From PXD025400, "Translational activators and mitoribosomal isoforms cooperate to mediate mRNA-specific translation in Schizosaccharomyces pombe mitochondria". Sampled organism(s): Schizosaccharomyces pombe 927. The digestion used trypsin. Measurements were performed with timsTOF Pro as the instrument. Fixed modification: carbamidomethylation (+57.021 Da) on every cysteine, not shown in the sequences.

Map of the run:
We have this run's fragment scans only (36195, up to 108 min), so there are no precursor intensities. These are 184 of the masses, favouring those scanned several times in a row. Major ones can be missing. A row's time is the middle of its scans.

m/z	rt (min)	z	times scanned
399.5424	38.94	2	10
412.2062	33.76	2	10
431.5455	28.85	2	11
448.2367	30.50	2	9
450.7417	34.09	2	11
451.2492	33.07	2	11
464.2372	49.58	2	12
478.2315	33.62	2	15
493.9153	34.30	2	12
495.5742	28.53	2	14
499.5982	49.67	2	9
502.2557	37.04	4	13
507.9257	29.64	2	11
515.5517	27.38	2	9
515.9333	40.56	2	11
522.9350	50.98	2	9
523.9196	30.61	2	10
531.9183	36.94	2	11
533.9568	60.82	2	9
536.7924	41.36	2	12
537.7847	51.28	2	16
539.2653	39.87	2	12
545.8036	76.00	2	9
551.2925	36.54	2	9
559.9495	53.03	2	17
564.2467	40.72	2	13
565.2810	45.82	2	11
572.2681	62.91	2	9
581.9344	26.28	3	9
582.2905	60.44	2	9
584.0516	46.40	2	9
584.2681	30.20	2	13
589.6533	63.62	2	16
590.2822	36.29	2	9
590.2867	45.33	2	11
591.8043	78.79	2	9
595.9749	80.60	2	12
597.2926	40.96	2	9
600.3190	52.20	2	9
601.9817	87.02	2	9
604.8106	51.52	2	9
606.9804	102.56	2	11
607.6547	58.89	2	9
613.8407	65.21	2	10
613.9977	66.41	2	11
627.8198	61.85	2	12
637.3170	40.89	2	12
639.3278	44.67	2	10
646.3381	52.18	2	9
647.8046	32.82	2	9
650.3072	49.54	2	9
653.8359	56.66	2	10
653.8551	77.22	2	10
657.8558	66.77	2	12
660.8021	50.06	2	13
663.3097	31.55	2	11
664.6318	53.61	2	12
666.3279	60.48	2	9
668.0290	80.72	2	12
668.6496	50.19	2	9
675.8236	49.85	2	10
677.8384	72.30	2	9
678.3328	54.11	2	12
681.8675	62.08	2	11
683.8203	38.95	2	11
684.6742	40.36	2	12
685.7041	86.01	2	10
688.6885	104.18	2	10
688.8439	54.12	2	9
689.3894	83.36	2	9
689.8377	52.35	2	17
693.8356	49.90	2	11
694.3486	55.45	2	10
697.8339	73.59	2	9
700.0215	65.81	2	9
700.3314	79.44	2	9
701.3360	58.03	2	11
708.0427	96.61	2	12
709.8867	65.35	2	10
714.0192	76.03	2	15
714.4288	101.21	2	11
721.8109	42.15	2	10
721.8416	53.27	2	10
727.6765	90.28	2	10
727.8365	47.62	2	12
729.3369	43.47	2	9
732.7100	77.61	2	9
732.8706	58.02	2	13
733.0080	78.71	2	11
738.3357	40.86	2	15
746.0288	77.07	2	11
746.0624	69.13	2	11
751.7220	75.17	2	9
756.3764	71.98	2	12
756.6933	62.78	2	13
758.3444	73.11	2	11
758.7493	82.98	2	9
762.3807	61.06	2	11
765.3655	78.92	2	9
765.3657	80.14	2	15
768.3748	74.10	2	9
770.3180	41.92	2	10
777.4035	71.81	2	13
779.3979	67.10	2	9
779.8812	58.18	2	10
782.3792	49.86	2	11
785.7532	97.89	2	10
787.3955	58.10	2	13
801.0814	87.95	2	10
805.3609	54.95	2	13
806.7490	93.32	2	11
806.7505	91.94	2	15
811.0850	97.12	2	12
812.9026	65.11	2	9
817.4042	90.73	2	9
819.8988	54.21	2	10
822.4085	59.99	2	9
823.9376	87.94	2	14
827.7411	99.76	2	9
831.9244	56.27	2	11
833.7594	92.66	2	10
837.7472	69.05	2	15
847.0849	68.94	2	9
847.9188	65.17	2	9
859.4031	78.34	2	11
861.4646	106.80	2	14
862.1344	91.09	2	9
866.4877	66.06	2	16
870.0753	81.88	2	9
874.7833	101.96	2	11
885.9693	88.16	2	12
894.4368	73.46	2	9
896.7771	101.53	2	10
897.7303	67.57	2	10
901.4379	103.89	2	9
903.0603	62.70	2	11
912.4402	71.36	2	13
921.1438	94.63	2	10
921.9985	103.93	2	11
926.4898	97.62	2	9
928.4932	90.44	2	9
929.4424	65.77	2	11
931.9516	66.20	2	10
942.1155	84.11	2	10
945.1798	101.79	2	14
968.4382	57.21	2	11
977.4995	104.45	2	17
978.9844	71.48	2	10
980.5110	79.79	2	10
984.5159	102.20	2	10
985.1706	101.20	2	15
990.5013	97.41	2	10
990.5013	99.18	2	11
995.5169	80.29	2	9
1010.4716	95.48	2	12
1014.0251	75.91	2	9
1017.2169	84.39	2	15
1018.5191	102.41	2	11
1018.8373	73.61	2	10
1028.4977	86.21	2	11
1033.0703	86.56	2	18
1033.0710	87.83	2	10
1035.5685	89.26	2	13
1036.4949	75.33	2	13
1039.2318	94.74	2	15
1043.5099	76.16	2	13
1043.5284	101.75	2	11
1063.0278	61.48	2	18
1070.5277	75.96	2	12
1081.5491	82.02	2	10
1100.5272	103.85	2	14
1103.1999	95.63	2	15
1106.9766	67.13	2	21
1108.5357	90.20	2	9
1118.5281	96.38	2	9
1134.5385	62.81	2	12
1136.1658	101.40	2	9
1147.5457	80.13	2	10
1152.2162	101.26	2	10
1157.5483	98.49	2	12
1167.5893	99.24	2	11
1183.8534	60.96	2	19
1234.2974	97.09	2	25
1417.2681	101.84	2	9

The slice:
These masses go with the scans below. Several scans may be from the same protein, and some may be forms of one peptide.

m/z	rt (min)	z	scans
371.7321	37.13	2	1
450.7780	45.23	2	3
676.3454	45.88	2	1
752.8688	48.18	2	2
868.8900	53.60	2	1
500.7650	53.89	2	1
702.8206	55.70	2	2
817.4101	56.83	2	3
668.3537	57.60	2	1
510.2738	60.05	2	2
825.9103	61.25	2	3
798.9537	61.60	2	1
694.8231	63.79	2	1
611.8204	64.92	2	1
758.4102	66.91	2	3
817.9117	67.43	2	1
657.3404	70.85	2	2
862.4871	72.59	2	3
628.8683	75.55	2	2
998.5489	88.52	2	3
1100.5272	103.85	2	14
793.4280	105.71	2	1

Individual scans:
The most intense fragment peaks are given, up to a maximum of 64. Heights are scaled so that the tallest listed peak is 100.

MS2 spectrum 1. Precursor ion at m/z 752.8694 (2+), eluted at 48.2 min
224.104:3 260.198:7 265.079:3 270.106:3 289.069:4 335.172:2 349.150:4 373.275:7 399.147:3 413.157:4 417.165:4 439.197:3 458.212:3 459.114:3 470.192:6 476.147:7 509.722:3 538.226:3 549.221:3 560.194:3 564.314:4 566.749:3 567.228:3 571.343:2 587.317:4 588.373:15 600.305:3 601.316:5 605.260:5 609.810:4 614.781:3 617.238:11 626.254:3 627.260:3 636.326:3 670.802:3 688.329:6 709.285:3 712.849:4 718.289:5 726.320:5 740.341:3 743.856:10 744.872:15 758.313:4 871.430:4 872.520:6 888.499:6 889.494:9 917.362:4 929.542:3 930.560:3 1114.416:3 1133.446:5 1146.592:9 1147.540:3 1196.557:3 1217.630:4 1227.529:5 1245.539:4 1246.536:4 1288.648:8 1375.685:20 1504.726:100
Ions assigned: 260.198 = y2 +LK, 373.275 = y3 +I, 588.373 = y5 +QS, 888.499 = y7 +HY, 1146.592 = y9 +EE, 1217.630 = y10 +A, 1288.648 = y11 +A, 1375.685 = y12 +S, 617.238 = b6, 917.362 = b8 +HY, 1245.539 = b11 +QSI, 571.343 = y5-NH3, 600.305 = y10-H2O++, 636.326 = y11-NH3++, 270.106 = b3-H2O, 470.192 = b5-H2O, 1227.529 = b11-H2O, 670.802 = b12-H2O++, 743.856 = prec-H2O++, 1504.726 = prec, 1246.536 = b11 isotope
Possible peptides: {"ESAAEEHYQSILK": "99%"}

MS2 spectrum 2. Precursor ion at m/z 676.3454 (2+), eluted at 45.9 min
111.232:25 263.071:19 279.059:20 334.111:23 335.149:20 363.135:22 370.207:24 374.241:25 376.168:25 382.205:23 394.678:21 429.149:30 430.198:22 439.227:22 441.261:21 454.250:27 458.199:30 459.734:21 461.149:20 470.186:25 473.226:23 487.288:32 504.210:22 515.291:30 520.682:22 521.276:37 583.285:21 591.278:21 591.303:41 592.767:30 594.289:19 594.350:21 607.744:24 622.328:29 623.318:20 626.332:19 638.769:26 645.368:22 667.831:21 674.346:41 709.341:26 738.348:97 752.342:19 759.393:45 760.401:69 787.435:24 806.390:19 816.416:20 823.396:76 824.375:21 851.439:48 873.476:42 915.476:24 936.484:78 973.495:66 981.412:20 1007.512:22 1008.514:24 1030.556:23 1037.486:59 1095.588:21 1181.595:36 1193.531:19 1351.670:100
Ions assigned: 374.241 = y3 +NLK, 521.276 = y4 +M(+15.99), 622.328 = y5 +T, 709.341 = y6 +S, 823.396 = y7 +N, 936.484 = y8 +L, 1007.512 = y9 +A, 1181.595 = y11 +SS, 591.303 = y11++, 459.734 = y8-H2O++, 1030.556 = y10-CH4SO, 667.831 = prec-NH3++, 363.135 = internal-TM(+15.99)N, 1008.514 = y9 isotope
Possible peptides: {"AVSSALNSTM(+15.99)NLK": "99%"}

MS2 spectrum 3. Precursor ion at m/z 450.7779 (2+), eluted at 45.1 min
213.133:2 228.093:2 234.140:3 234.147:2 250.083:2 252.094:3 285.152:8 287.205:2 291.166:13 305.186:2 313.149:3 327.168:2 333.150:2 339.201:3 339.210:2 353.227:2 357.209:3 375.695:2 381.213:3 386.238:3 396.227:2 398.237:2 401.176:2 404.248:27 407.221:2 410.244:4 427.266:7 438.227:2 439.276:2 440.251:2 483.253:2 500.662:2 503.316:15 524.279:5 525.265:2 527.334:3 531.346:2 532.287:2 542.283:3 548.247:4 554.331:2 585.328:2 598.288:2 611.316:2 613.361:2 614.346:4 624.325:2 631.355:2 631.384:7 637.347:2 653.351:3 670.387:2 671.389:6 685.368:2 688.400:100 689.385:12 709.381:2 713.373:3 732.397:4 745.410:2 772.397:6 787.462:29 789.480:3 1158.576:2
Ions assigned: 234.147 = y2 +SK, 291.166 = y3 +G, 404.248 = y4 +L, 503.316 = y5 +V, 631.384 = y6 +Q, 688.400 = y7 +G, 787.462 = y8 +V, 398.237 = b4, 386.238 = y4-H2O, 613.361 = y6-H2O, 614.346 = y6-NH3, 670.387 = y7-H2O, 381.213 = b4-NH3, 285.152 = internal-VGQ, 357.209 = internal-VLGS
Possible peptides: {"LVGQVLGSK": "99%"}

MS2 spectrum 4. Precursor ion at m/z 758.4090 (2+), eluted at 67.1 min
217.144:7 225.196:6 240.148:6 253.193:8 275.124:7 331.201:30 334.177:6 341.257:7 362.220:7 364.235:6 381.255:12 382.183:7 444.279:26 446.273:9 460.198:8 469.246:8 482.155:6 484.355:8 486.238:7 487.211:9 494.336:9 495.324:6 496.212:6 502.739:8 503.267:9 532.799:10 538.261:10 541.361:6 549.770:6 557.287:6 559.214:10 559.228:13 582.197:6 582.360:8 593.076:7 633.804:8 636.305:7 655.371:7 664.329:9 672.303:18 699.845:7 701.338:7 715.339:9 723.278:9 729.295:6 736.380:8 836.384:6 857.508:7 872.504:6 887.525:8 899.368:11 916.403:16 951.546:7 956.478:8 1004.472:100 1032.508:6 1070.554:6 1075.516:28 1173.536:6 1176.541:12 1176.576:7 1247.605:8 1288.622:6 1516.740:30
Ions assigned: 836.384 = y7, 1004.472 = y9 +PA, 502.739 = y9++, 1075.516 = y10 +A, 538.261 = y10++, 1176.541 = y11 +T, 1070.554 = b10, 557.287 = y5-H2O, 494.336 = b5-H2O, 672.303 = internal-PACTEI
Possible peptides: {"ILLTAPACTEIGEK": "90%"}

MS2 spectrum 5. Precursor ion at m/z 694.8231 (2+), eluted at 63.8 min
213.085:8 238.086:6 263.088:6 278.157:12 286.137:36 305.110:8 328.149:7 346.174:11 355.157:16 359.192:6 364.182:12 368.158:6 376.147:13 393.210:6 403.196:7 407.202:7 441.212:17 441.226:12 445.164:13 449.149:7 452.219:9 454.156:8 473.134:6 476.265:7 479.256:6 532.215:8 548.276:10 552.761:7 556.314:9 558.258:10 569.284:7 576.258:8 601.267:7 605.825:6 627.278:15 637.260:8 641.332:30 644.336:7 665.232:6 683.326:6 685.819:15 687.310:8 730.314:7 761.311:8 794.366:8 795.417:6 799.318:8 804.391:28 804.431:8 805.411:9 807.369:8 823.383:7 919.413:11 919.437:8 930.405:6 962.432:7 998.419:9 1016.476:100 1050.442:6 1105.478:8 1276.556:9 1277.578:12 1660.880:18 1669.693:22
Ions assigned: 278.157 = y2 +MK, 441.212 = y3 +Y, 641.332 = y5 +SI, 804.391 = y6 +Y, 919.413 = y7 +D, 1016.476 = y8 +P, 286.137 = b3 +IGD, 601.267 = y10-NH3++, 355.157 = b4-H2O, 452.219 = b5-H2O, 730.314 = b7-H2O, 930.405 = b9-H2O, 685.819 = prec-H2O++, 346.174 = internal-YSI-H2O, 364.182 = internal-YSI, 376.147 = internal-PDY
Possible peptides: {"IGDSPDYSIYMK": "99%"}

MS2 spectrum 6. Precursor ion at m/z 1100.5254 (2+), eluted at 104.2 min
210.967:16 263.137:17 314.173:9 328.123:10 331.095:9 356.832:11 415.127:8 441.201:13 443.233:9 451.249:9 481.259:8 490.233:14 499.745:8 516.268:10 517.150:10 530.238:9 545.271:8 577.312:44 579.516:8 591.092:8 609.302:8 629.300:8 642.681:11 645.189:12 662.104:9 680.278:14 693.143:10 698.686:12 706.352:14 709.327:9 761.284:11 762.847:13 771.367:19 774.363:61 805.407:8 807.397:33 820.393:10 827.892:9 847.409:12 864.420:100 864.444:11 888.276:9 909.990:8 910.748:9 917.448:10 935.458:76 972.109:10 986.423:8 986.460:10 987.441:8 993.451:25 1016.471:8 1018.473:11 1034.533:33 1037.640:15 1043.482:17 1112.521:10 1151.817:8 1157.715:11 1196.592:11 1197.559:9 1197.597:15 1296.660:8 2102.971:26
Ions assigned: -
Possible peptides: unknown

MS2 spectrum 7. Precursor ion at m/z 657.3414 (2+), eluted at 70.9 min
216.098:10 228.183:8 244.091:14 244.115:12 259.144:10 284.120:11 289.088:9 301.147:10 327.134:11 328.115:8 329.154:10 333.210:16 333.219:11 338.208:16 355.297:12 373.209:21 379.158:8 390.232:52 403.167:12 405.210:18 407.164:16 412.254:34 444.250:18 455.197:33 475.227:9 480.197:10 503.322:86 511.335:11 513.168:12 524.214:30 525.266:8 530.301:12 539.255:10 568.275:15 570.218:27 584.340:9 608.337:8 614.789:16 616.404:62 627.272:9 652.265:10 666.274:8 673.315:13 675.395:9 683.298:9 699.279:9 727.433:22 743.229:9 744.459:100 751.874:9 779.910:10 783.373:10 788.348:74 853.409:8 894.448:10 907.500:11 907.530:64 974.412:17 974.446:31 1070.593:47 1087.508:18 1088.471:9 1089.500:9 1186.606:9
Ions assigned: 373.209 = y3 +PEK, 444.250 = y4 +A, 673.315 = y6 +ND, 788.348 = y7 +D, 974.412 = y8 +W, 1087.508 = y9 +L, 853.409 = b7-NH3
Possible peptides: {"ILLWDNDAPEK": "90%"}

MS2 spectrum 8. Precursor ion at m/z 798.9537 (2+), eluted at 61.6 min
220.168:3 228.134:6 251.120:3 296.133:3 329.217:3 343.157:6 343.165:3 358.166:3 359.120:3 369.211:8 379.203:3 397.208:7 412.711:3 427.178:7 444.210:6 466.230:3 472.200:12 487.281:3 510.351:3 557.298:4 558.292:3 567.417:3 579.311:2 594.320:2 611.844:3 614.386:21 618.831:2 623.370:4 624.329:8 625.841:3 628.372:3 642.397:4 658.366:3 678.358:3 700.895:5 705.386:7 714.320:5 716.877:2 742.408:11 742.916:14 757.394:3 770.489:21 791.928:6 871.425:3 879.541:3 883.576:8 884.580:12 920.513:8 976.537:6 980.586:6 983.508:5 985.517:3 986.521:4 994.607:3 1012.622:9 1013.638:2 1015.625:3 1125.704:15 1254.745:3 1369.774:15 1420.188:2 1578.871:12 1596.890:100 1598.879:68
Ions assigned: 614.386 = y6, 770.489 = y7 +R, 883.576 = y8 +I, 1012.622 = y9 +E, 1125.704 = y10 +I, 1254.745 = y11 +E, 1369.774 = y12 +D, 742.408 = y13++ +N, 228.134 = b2 +LN, 343.165 = b3 +D, 472.200 = b4 +E, 714.320 = b6 +IE, 983.508 = b8 +IR, 625.841 = b11++ +PGI, 329.217 = y3-H2O, 994.607 = y9-H2O, 444.210 = a4, 1596.890 = prec, 359.120 = internal-NDE, 742.916 = y13++ isotope
Possible peptides: {"LNDEIEIRPGIVTK": "99%"}

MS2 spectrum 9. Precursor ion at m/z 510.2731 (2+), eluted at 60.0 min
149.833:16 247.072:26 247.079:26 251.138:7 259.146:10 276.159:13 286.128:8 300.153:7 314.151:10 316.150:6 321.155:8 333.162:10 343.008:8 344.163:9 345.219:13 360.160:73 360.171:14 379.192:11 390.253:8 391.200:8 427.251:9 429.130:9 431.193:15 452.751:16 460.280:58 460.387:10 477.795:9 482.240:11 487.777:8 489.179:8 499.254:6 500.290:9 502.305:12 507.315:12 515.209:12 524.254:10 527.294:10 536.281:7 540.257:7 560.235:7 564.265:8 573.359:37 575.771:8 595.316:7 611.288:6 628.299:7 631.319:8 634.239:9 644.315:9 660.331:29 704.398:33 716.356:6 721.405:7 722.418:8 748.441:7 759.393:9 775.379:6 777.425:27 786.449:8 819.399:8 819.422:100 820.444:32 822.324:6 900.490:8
Ions assigned: 276.159 = y2 +EK, 460.280 = y4 +AL, 573.359 = y5 +I, 704.398 = y6 +M, 819.422 = y7 +D, 316.150 = b3 +TVD, 631.319 = b6 +MIA, 900.490 = y8-H2O, 360.160 = internal-DMI, 431.193 = internal-DMIA
Possible peptides: {"TVDMIALEK": "99%"}

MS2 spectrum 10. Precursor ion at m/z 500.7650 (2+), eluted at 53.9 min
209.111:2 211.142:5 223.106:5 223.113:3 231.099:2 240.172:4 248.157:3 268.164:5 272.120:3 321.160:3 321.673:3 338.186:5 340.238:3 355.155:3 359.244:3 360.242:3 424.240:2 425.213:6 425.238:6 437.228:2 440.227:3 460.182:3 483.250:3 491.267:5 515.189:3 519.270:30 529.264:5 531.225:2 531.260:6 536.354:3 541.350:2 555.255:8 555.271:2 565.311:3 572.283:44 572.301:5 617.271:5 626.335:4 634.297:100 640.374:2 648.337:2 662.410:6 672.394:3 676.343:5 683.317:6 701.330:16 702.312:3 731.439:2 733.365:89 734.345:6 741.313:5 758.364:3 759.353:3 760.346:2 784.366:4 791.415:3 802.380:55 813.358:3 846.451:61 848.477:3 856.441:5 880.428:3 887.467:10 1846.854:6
Ions assigned: 359.244 = y3 +ALR, 519.270 = y4 +C, 634.297 = y5 +D, 733.365 = y6 +V, 846.451 = y7 +L, 268.164 = b3 +GPL, 617.271 = y5-NH3, 240.172 = a3, 211.142 = internal-PL, 425.238 = internal-PLVD
Possible peptides: {"GPLVDCALR": "99%"}

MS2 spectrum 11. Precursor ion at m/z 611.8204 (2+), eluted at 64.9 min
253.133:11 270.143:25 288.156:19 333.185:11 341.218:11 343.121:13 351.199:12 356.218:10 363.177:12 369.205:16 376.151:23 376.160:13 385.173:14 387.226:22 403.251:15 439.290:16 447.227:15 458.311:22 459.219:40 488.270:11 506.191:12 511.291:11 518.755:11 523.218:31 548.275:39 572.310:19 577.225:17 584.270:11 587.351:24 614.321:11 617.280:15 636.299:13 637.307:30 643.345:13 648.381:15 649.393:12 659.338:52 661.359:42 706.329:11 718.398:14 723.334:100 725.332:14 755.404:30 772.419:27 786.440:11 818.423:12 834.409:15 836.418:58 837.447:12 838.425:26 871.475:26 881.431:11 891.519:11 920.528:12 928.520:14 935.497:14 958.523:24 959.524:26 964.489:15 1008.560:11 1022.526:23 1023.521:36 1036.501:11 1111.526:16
Ions assigned: 523.218 = y4, 636.299 = y5 +L, 723.334 = y6 +S, 836.418 = y7 +L, 935.497 = y8 +V, 1022.526 = y9 +S, 288.156 = b3 +SLS, 387.226 = b4 +V, 587.351 = b6 +LS, 459.219 = y4-CH4SO, 506.191 = y4-NH3, 572.310 = y5-CH4SO, 659.338 = y6-CH4SO, 772.419 = y7-CH4SO, 818.423 = y7-H2O, 958.523 = y9-CH4SO, 270.143 = b3-H2O, 959.524 = y9-CH4SO isotope
Possible peptides: {"SLSVLSLDNM(+15.99)K": "99%"}

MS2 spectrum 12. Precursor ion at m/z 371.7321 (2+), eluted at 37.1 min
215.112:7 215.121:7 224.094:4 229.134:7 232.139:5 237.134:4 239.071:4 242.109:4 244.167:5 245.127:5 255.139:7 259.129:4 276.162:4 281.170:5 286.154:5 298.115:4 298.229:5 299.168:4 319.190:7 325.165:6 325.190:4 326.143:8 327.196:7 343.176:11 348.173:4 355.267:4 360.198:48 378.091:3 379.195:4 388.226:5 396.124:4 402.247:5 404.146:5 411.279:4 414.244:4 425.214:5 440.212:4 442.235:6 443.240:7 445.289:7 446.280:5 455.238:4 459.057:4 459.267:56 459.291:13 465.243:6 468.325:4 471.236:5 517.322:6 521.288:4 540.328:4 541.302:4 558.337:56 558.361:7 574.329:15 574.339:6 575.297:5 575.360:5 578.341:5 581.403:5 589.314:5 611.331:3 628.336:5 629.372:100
Ions assigned: 232.139 = y2 +GR, 360.198 = y4 +GA, 459.267 = y5 +V, 558.337 = y6 +V, 629.372 = y7 +A, 215.112 = y2-NH3, 286.154 = y3-NH3, 343.176 = y4-NH3, 442.235 = y5-NH3, 541.302 = y6-NH3
Possible peptides: {"IAVVGAGR": "99%"}

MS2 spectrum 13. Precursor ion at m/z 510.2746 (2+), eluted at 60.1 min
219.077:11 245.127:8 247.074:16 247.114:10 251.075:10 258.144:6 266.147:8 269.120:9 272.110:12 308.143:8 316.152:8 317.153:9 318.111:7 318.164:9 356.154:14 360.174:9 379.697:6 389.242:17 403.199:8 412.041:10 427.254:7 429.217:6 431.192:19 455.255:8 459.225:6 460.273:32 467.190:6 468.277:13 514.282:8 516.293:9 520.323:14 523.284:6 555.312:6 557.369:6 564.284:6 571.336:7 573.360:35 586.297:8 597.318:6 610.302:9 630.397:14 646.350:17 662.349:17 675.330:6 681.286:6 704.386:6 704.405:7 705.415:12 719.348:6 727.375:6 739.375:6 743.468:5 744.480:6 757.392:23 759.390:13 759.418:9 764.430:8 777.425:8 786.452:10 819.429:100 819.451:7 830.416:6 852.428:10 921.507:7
Same precursor as scan 9 and at about the same time. Shared peaks include that scan's b3, y4, y5, y6 and y7.
Ions assigned: 389.242 = y3 +LEK, 460.273 = y4 +A, 573.360 = y5 +I, 704.405 = y6 +M, 819.429 = y7 +D, 316.152 = b3 +TVD, 258.144 = y2-H2O, 427.254 = internal-IALE, 459.225 = internal-VDMI
Possible peptides: {"TVDMIALEK": "99%"}

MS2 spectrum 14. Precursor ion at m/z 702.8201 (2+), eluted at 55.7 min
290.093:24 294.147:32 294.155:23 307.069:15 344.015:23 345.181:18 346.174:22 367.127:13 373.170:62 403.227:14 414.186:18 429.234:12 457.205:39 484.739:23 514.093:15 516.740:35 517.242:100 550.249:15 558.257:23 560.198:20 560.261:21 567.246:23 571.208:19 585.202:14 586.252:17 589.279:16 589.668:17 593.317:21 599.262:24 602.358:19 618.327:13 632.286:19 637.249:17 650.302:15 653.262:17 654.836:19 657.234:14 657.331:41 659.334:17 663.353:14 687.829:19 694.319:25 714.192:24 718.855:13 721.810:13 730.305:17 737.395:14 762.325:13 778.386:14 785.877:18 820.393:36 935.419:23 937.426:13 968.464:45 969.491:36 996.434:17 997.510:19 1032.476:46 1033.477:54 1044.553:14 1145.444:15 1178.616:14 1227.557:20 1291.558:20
Compared with scan 5, this peptide measures about 15.99 Da heavier. Shifted by that mass: that scan's y2 to 294.147, y3 to 457.205, y5 to 657.331, y6 to 820.393, y7 to 935.419.
Ions assigned: 294.147 = y2 +M(+15.99)K, 457.205 = y3 +Y, 657.331 = y5 +SI, 820.393 = y6 +Y, 935.419 = y7 +D, 1032.476 = y8 +P, 516.740 = y8++, 560.261 = y9++ +S, 1291.558 = y11 +GD, 373.170 = b4, 484.739 = y8-CH4SO++, 1227.557 = y11-CH4SO, 567.246 = b6-H2O, 730.305 = b7-H2O, 694.319 = prec-NH3++, 1033.477 = y8 isotope
Possible peptides: {"IGDSPDYSIYM(+15.99)K": "99%"}

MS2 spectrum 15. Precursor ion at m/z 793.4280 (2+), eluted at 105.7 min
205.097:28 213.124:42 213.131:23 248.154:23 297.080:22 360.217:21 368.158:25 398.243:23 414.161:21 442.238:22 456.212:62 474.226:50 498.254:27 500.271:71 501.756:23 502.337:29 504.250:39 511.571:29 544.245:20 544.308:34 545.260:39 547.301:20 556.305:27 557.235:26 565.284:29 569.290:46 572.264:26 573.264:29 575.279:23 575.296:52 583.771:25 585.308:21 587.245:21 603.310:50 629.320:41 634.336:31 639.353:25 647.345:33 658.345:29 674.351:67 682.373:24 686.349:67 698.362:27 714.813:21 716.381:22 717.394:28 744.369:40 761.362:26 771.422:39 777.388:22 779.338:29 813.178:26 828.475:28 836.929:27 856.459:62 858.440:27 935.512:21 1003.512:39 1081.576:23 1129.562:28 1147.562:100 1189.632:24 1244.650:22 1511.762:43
Ions assigned: 213.124 = y2 +PP, 504.250 = b4, 603.310 = b5 +V, 674.351 = b6 +A, 1147.562 = b11, 585.308 = b5-H2O, 856.459 = b8-H2O, 1129.562 = b11-H2O, 398.243 = internal-NLVA
Possible peptides: {"FENLVASLSDALIPP": "90%"}

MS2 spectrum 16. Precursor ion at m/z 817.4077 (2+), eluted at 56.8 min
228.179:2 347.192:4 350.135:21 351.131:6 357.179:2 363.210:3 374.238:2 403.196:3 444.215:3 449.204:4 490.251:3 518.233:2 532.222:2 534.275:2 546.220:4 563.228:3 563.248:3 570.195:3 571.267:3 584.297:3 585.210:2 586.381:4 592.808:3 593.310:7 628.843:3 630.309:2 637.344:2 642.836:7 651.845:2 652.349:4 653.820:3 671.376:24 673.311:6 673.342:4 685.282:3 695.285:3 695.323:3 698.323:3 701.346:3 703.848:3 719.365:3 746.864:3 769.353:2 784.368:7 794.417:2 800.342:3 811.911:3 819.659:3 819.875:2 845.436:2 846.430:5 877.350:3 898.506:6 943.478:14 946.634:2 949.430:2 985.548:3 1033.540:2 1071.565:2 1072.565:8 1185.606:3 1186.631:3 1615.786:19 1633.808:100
Ions assigned: 490.251 = y4, 846.430 = y8, 943.478 = y9 +P, 1071.565 = y10 +K, 1185.606 = y11 +N, 593.310 = y11++, 642.836 = y12++ +V, 350.135 = b3 +SFD, 449.204 = b4 +V, 563.248 = b5 +N, 630.309 = b12++, 701.346 = y6-NH3, 584.297 = y11-H2O++, 546.220 = b5-NH3, 673.342 = b6-H2O, 1633.808 = prec, 357.179 = internal-GAEV
Possible peptides: {"SFDVNKPGAEVDDLK": "99%"}

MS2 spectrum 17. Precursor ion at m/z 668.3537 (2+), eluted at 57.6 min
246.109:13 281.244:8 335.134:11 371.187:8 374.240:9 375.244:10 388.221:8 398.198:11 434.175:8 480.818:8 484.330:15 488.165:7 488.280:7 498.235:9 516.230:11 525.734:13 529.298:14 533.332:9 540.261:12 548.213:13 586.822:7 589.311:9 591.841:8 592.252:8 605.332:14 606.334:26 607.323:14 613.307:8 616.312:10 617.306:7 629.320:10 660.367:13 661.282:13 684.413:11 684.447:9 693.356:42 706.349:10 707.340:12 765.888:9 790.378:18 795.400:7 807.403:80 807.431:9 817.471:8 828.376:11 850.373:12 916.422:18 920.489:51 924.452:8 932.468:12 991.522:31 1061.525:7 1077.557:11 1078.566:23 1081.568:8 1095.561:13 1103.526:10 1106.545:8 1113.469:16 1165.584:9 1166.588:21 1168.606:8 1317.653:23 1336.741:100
Relative to scan 2, the neutral mass is about 15.98 Da lighter. The peaks in common include scan 2's y3. Moved by the same mass: that scan's y5 to 606.334, y6 to 693.356, y7 to 807.403, y8 to 920.489, y9 to 991.522.
Ions assigned: 374.240 = y3 +NLK, 606.334 = y5 +TM, 693.356 = y6 +S, 807.403 = y7 +N, 920.489 = y8 +L, 991.522 = y9 +A, 1078.566 = y10 +S, 1165.584 = y11 +S, 529.298 = b6, 790.378 = y7-NH3, 1061.525 = y10-NH3, 398.198 = b5-H2O, 246.109 = internal-SSA
Possible peptides: {"AVSSALNSTMNLK": "99%"}

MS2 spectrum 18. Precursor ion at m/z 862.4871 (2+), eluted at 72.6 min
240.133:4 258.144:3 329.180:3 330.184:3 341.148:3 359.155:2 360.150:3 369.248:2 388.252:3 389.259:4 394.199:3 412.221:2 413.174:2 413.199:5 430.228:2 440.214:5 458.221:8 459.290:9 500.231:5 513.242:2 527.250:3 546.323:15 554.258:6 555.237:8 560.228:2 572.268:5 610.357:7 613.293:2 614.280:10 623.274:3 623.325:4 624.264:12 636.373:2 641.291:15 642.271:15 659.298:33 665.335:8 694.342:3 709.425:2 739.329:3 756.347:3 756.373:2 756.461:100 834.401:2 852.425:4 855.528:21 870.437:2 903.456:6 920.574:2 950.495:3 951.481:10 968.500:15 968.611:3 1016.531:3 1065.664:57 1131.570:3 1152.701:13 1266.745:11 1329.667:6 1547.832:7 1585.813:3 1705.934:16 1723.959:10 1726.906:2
Ions assigned: 388.252 = y3 +QLK, 459.290 = y4 +A, 546.323 = y5 +S, 756.461 = y7 +PI, 855.528 = y8 +V, 968.611 = y9 +I, 1065.664 = y10 +P, 1152.701 = y11 +S, 1266.745 = y12 +N, 258.144 = b3 +GTV, 329.180 = b4 +A, 458.221 = b5 +E, 572.268 = b6 +N, 659.298 = b7 +S, 756.347 = b8 +P, 968.500 = b10 +IV, 240.133 = b3-H2O, 440.214 = b5-H2O, 554.258 = b6-H2O, 555.237 = b6-NH3, 641.291 = b7-H2O, 642.271 = b7-NH3, 739.329 = b8-NH3, 950.495 = b10-H2O, 951.481 = b10-NH3, 430.228 = a5, 1723.959 = prec, 412.221 = internal-NSPI, 610.357 = internal-PISAQL
Possible peptides: {"GTVAENSPIVPISAQLK": "99%"}

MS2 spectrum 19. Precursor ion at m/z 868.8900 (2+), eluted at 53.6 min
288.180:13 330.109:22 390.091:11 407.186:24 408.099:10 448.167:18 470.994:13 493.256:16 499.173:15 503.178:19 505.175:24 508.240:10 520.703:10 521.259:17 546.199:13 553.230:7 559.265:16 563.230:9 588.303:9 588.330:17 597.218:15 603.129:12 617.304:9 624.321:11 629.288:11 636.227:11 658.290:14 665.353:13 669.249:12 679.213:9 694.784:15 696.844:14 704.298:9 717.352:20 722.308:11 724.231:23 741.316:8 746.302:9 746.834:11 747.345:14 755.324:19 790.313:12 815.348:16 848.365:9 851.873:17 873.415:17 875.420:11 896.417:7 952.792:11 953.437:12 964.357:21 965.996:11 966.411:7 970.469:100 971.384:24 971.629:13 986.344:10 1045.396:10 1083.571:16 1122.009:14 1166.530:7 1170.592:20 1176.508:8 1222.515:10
Ions assigned: 588.303 = y6, 873.415 = y9 +GNN, 970.469 = y10 +P, 1083.571 = y11 +L, 1170.592 = y12 +S, 953.437 = y10-NH3, 636.227 = b5-H2O
Possible peptides: {"VFCCSLPGNNASGTPR": "90%"}

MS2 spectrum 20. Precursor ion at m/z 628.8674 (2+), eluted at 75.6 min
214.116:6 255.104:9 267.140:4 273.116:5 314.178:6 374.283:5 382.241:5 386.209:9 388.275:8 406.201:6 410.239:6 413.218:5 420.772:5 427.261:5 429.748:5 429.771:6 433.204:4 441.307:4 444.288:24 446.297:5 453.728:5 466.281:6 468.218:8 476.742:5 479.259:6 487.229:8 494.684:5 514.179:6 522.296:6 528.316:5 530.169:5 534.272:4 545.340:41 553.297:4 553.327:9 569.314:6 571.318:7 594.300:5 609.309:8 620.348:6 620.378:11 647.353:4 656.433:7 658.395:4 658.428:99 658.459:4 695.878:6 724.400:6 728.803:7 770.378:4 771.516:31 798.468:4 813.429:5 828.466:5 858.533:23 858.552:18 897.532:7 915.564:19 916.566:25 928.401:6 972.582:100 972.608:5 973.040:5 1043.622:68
Ions assigned: 444.288 = y4, 545.340 = y5 +T, 658.428 = y6 +L, 771.516 = y7 +I, 858.533 = y8 +S, 429.771 = y8++, 915.564 = y9 +G, 972.582 = y10 +G, 1043.622 = y11 +A, 214.116 = b3 +GGV, 427.261 = y4-NH3, 528.316 = y5-NH3, 420.772 = y8-H2O++, 468.218 = b7-H2O, 620.348 = prec-NH3++
Possible peptides: {"GGVAGGSILTGVLR": "99%"}

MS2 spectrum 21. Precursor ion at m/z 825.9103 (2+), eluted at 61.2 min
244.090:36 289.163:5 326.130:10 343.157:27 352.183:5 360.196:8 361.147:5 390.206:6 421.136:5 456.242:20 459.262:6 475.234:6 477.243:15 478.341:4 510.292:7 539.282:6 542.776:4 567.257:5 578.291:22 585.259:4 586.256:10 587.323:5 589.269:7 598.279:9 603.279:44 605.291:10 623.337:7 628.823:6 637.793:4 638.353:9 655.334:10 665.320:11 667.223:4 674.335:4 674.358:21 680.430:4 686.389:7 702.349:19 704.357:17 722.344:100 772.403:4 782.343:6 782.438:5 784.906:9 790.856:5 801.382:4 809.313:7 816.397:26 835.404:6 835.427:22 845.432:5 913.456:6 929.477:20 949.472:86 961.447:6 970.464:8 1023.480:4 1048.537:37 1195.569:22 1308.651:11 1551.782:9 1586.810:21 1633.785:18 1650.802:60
Ions assigned: 289.163 = y3 +GGR, 390.206 = y4 +T, 477.243 = y5 +S, 578.291 = y6 +T, 665.320 = y7 +S, 722.344 = y8 +G, 835.427 = y9 +I, 949.472 = y10 +N, 475.234 = y10++, 1048.537 = y11 +V, 1195.569 = y12 +M(+15.99), 598.279 = y12++, 1308.651 = y13 +L, 704.357 = y14++ +V, 244.090 = b2 +NE, 343.157 = b3 +V, 456.242 = b4 +L, 603.279 = b5 +M(+15.99), 702.349 = b6 +V, 816.397 = b7 +N, 929.477 = b8 +I, 326.130 = b3-NH3, 539.282 = b5-CH4SO, 585.259 = b5-H2O, 586.256 = b5-NH3, 638.353 = b6-CH4SO, 1650.802 = prec, 360.196 = internal-VLM(+15.99), 459.262 = internal-VLM(+15.99)V
Possible peptides: {"NEVLM(+15.99)VNIGSTSTGGR": "99%"}

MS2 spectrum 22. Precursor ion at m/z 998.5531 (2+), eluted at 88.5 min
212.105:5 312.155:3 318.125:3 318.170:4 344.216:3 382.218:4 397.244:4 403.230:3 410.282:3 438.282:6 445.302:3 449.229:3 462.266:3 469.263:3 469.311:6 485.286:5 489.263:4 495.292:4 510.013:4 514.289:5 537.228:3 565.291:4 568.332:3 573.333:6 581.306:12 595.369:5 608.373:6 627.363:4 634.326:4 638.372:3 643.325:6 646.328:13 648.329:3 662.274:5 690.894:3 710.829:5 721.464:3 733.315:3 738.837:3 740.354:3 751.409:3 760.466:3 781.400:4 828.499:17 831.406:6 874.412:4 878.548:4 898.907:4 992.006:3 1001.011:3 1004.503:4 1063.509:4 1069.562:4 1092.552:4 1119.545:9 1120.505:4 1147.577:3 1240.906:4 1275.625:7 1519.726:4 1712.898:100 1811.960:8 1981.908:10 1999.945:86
Ions assigned: 646.328 = y5, 1119.545 = y10, 1275.625 = y12 +GV, 751.409 = y14++ +LI, 1712.898 = y17 +PGG, 1811.960 = y18 +V, 495.292 = b6, 608.373 = b7 +L, 721.464 = b8 +I, 318.125 = y2-NH3, 760.466 = b9-H2O, 212.105 = internal-PGG, 312.155 = internal-VDP
Possible peptides: {"IAVPGGLIGVGTTVDPTLCR": "90%"}

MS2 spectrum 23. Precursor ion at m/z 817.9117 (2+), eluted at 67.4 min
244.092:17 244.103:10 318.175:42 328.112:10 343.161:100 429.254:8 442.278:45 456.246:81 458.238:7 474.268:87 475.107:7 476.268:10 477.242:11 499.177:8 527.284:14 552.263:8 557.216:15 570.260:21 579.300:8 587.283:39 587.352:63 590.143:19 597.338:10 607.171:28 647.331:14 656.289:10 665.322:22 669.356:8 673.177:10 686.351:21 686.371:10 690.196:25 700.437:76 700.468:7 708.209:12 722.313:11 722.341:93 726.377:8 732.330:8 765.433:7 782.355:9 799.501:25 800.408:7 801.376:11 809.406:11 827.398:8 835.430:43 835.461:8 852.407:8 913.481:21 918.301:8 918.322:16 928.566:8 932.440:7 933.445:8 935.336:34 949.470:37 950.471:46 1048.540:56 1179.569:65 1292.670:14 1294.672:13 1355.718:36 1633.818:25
Compared with scan 21, this peptide measures about 16.00 Da lighter. Recurring here: that scan's b3, b4, y5, y7, y8, y9, y10 and y11. Moved by the same mass: scan 21's b5 to 587.283, b6 to 686.351, b7 to 800.408, b8 to 913.481, y12 to 1179.569.
Ions assigned: 477.242 = y5, 665.322 = y7 +ST, 722.341 = y8 +G, 835.430 = y9 +I, 949.470 = y10 +N, 1048.540 = y11 +V, 1179.569 = y12 +M, 1292.670 = y13 +L, 244.092 = b2 +NE, 343.161 = b3 +V, 456.246 = b4 +L, 587.283 = b5 +M, 686.351 = b6 +V, 800.408 = b7 +N, 913.481 = b8 +I, 932.440 = y10-NH3, 570.260 = b5-NH3, 809.406 = prec-NH3++, 933.445 = y10-NH3 isotope
Possible peptides: {"NEVLMVNIGSTSTGGR": "99%"}

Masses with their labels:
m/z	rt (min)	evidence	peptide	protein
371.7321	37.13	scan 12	IAVVGAGR	skb1
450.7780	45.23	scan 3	LVGQVLGSK	tif213
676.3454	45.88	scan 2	AVSSALNSTM(+15.99)NLK	skb1
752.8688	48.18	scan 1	ESAAEEHYQSILK	tif213
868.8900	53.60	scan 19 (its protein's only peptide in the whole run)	VFCCSLPGNNASGTPR	ucp6 (rests on one peptide)
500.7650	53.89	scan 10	GPLVDCALR	skb1
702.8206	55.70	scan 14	IGDSPDYSIYM(+15.99)K	skb1
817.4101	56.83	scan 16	SFDVNKPGAEVDDLK	tif213
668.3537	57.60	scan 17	AVSSALNSTMNLK	skb1
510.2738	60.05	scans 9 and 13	TVDMIALEK	skb1
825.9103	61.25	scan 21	NEVLM(+15.99)VNIGSTSTGGR	tif213
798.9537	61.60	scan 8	LNDEIEIRPGIVTK	tif213
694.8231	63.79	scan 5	IGDSPDYSIYMK	skb1
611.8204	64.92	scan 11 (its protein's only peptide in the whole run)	SLSVLSLDNM(+15.99)K	ins1 (rests on one peptide)
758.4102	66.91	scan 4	ILLTAPACTEIGEK	tif213
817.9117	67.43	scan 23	NEVLMVNIGSTSTGGR	tif213
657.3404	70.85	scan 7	ILLWDNDAPEK	skb1
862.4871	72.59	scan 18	GTVAENSPIVPISAQLK	tif213
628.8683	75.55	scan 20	GGVAGGSILTGVLR	tif213
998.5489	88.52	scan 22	IAVPGGLIGVGTTVDPTLCR	tif213
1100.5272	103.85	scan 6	unassigned	-
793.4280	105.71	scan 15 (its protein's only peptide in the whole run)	FENLVASLSDALIPP	rsc1 (rests on one peptide)

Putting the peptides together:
- Scans 1, 3, 4, 8, 16, 18, 20, 21, 22 and 23: 9 peptides of Eukaryotic translation initiation factor 2 subunit gamma (tif213, Q09130). These scans cover residues 177-189, 193-209, 241-283, 310-329, 333-341, 380-395 and 406-419 of its 446 residues.
- Scans 2, 5, 7, 9, 10, 12, 13, 14 and 17: 6 peptides of Protein arginine N-methyltransferase skb1 (skb1, P78963). These scans cover residues 126-138, 235-257, 328-344 and 352-360 of its 625 residues.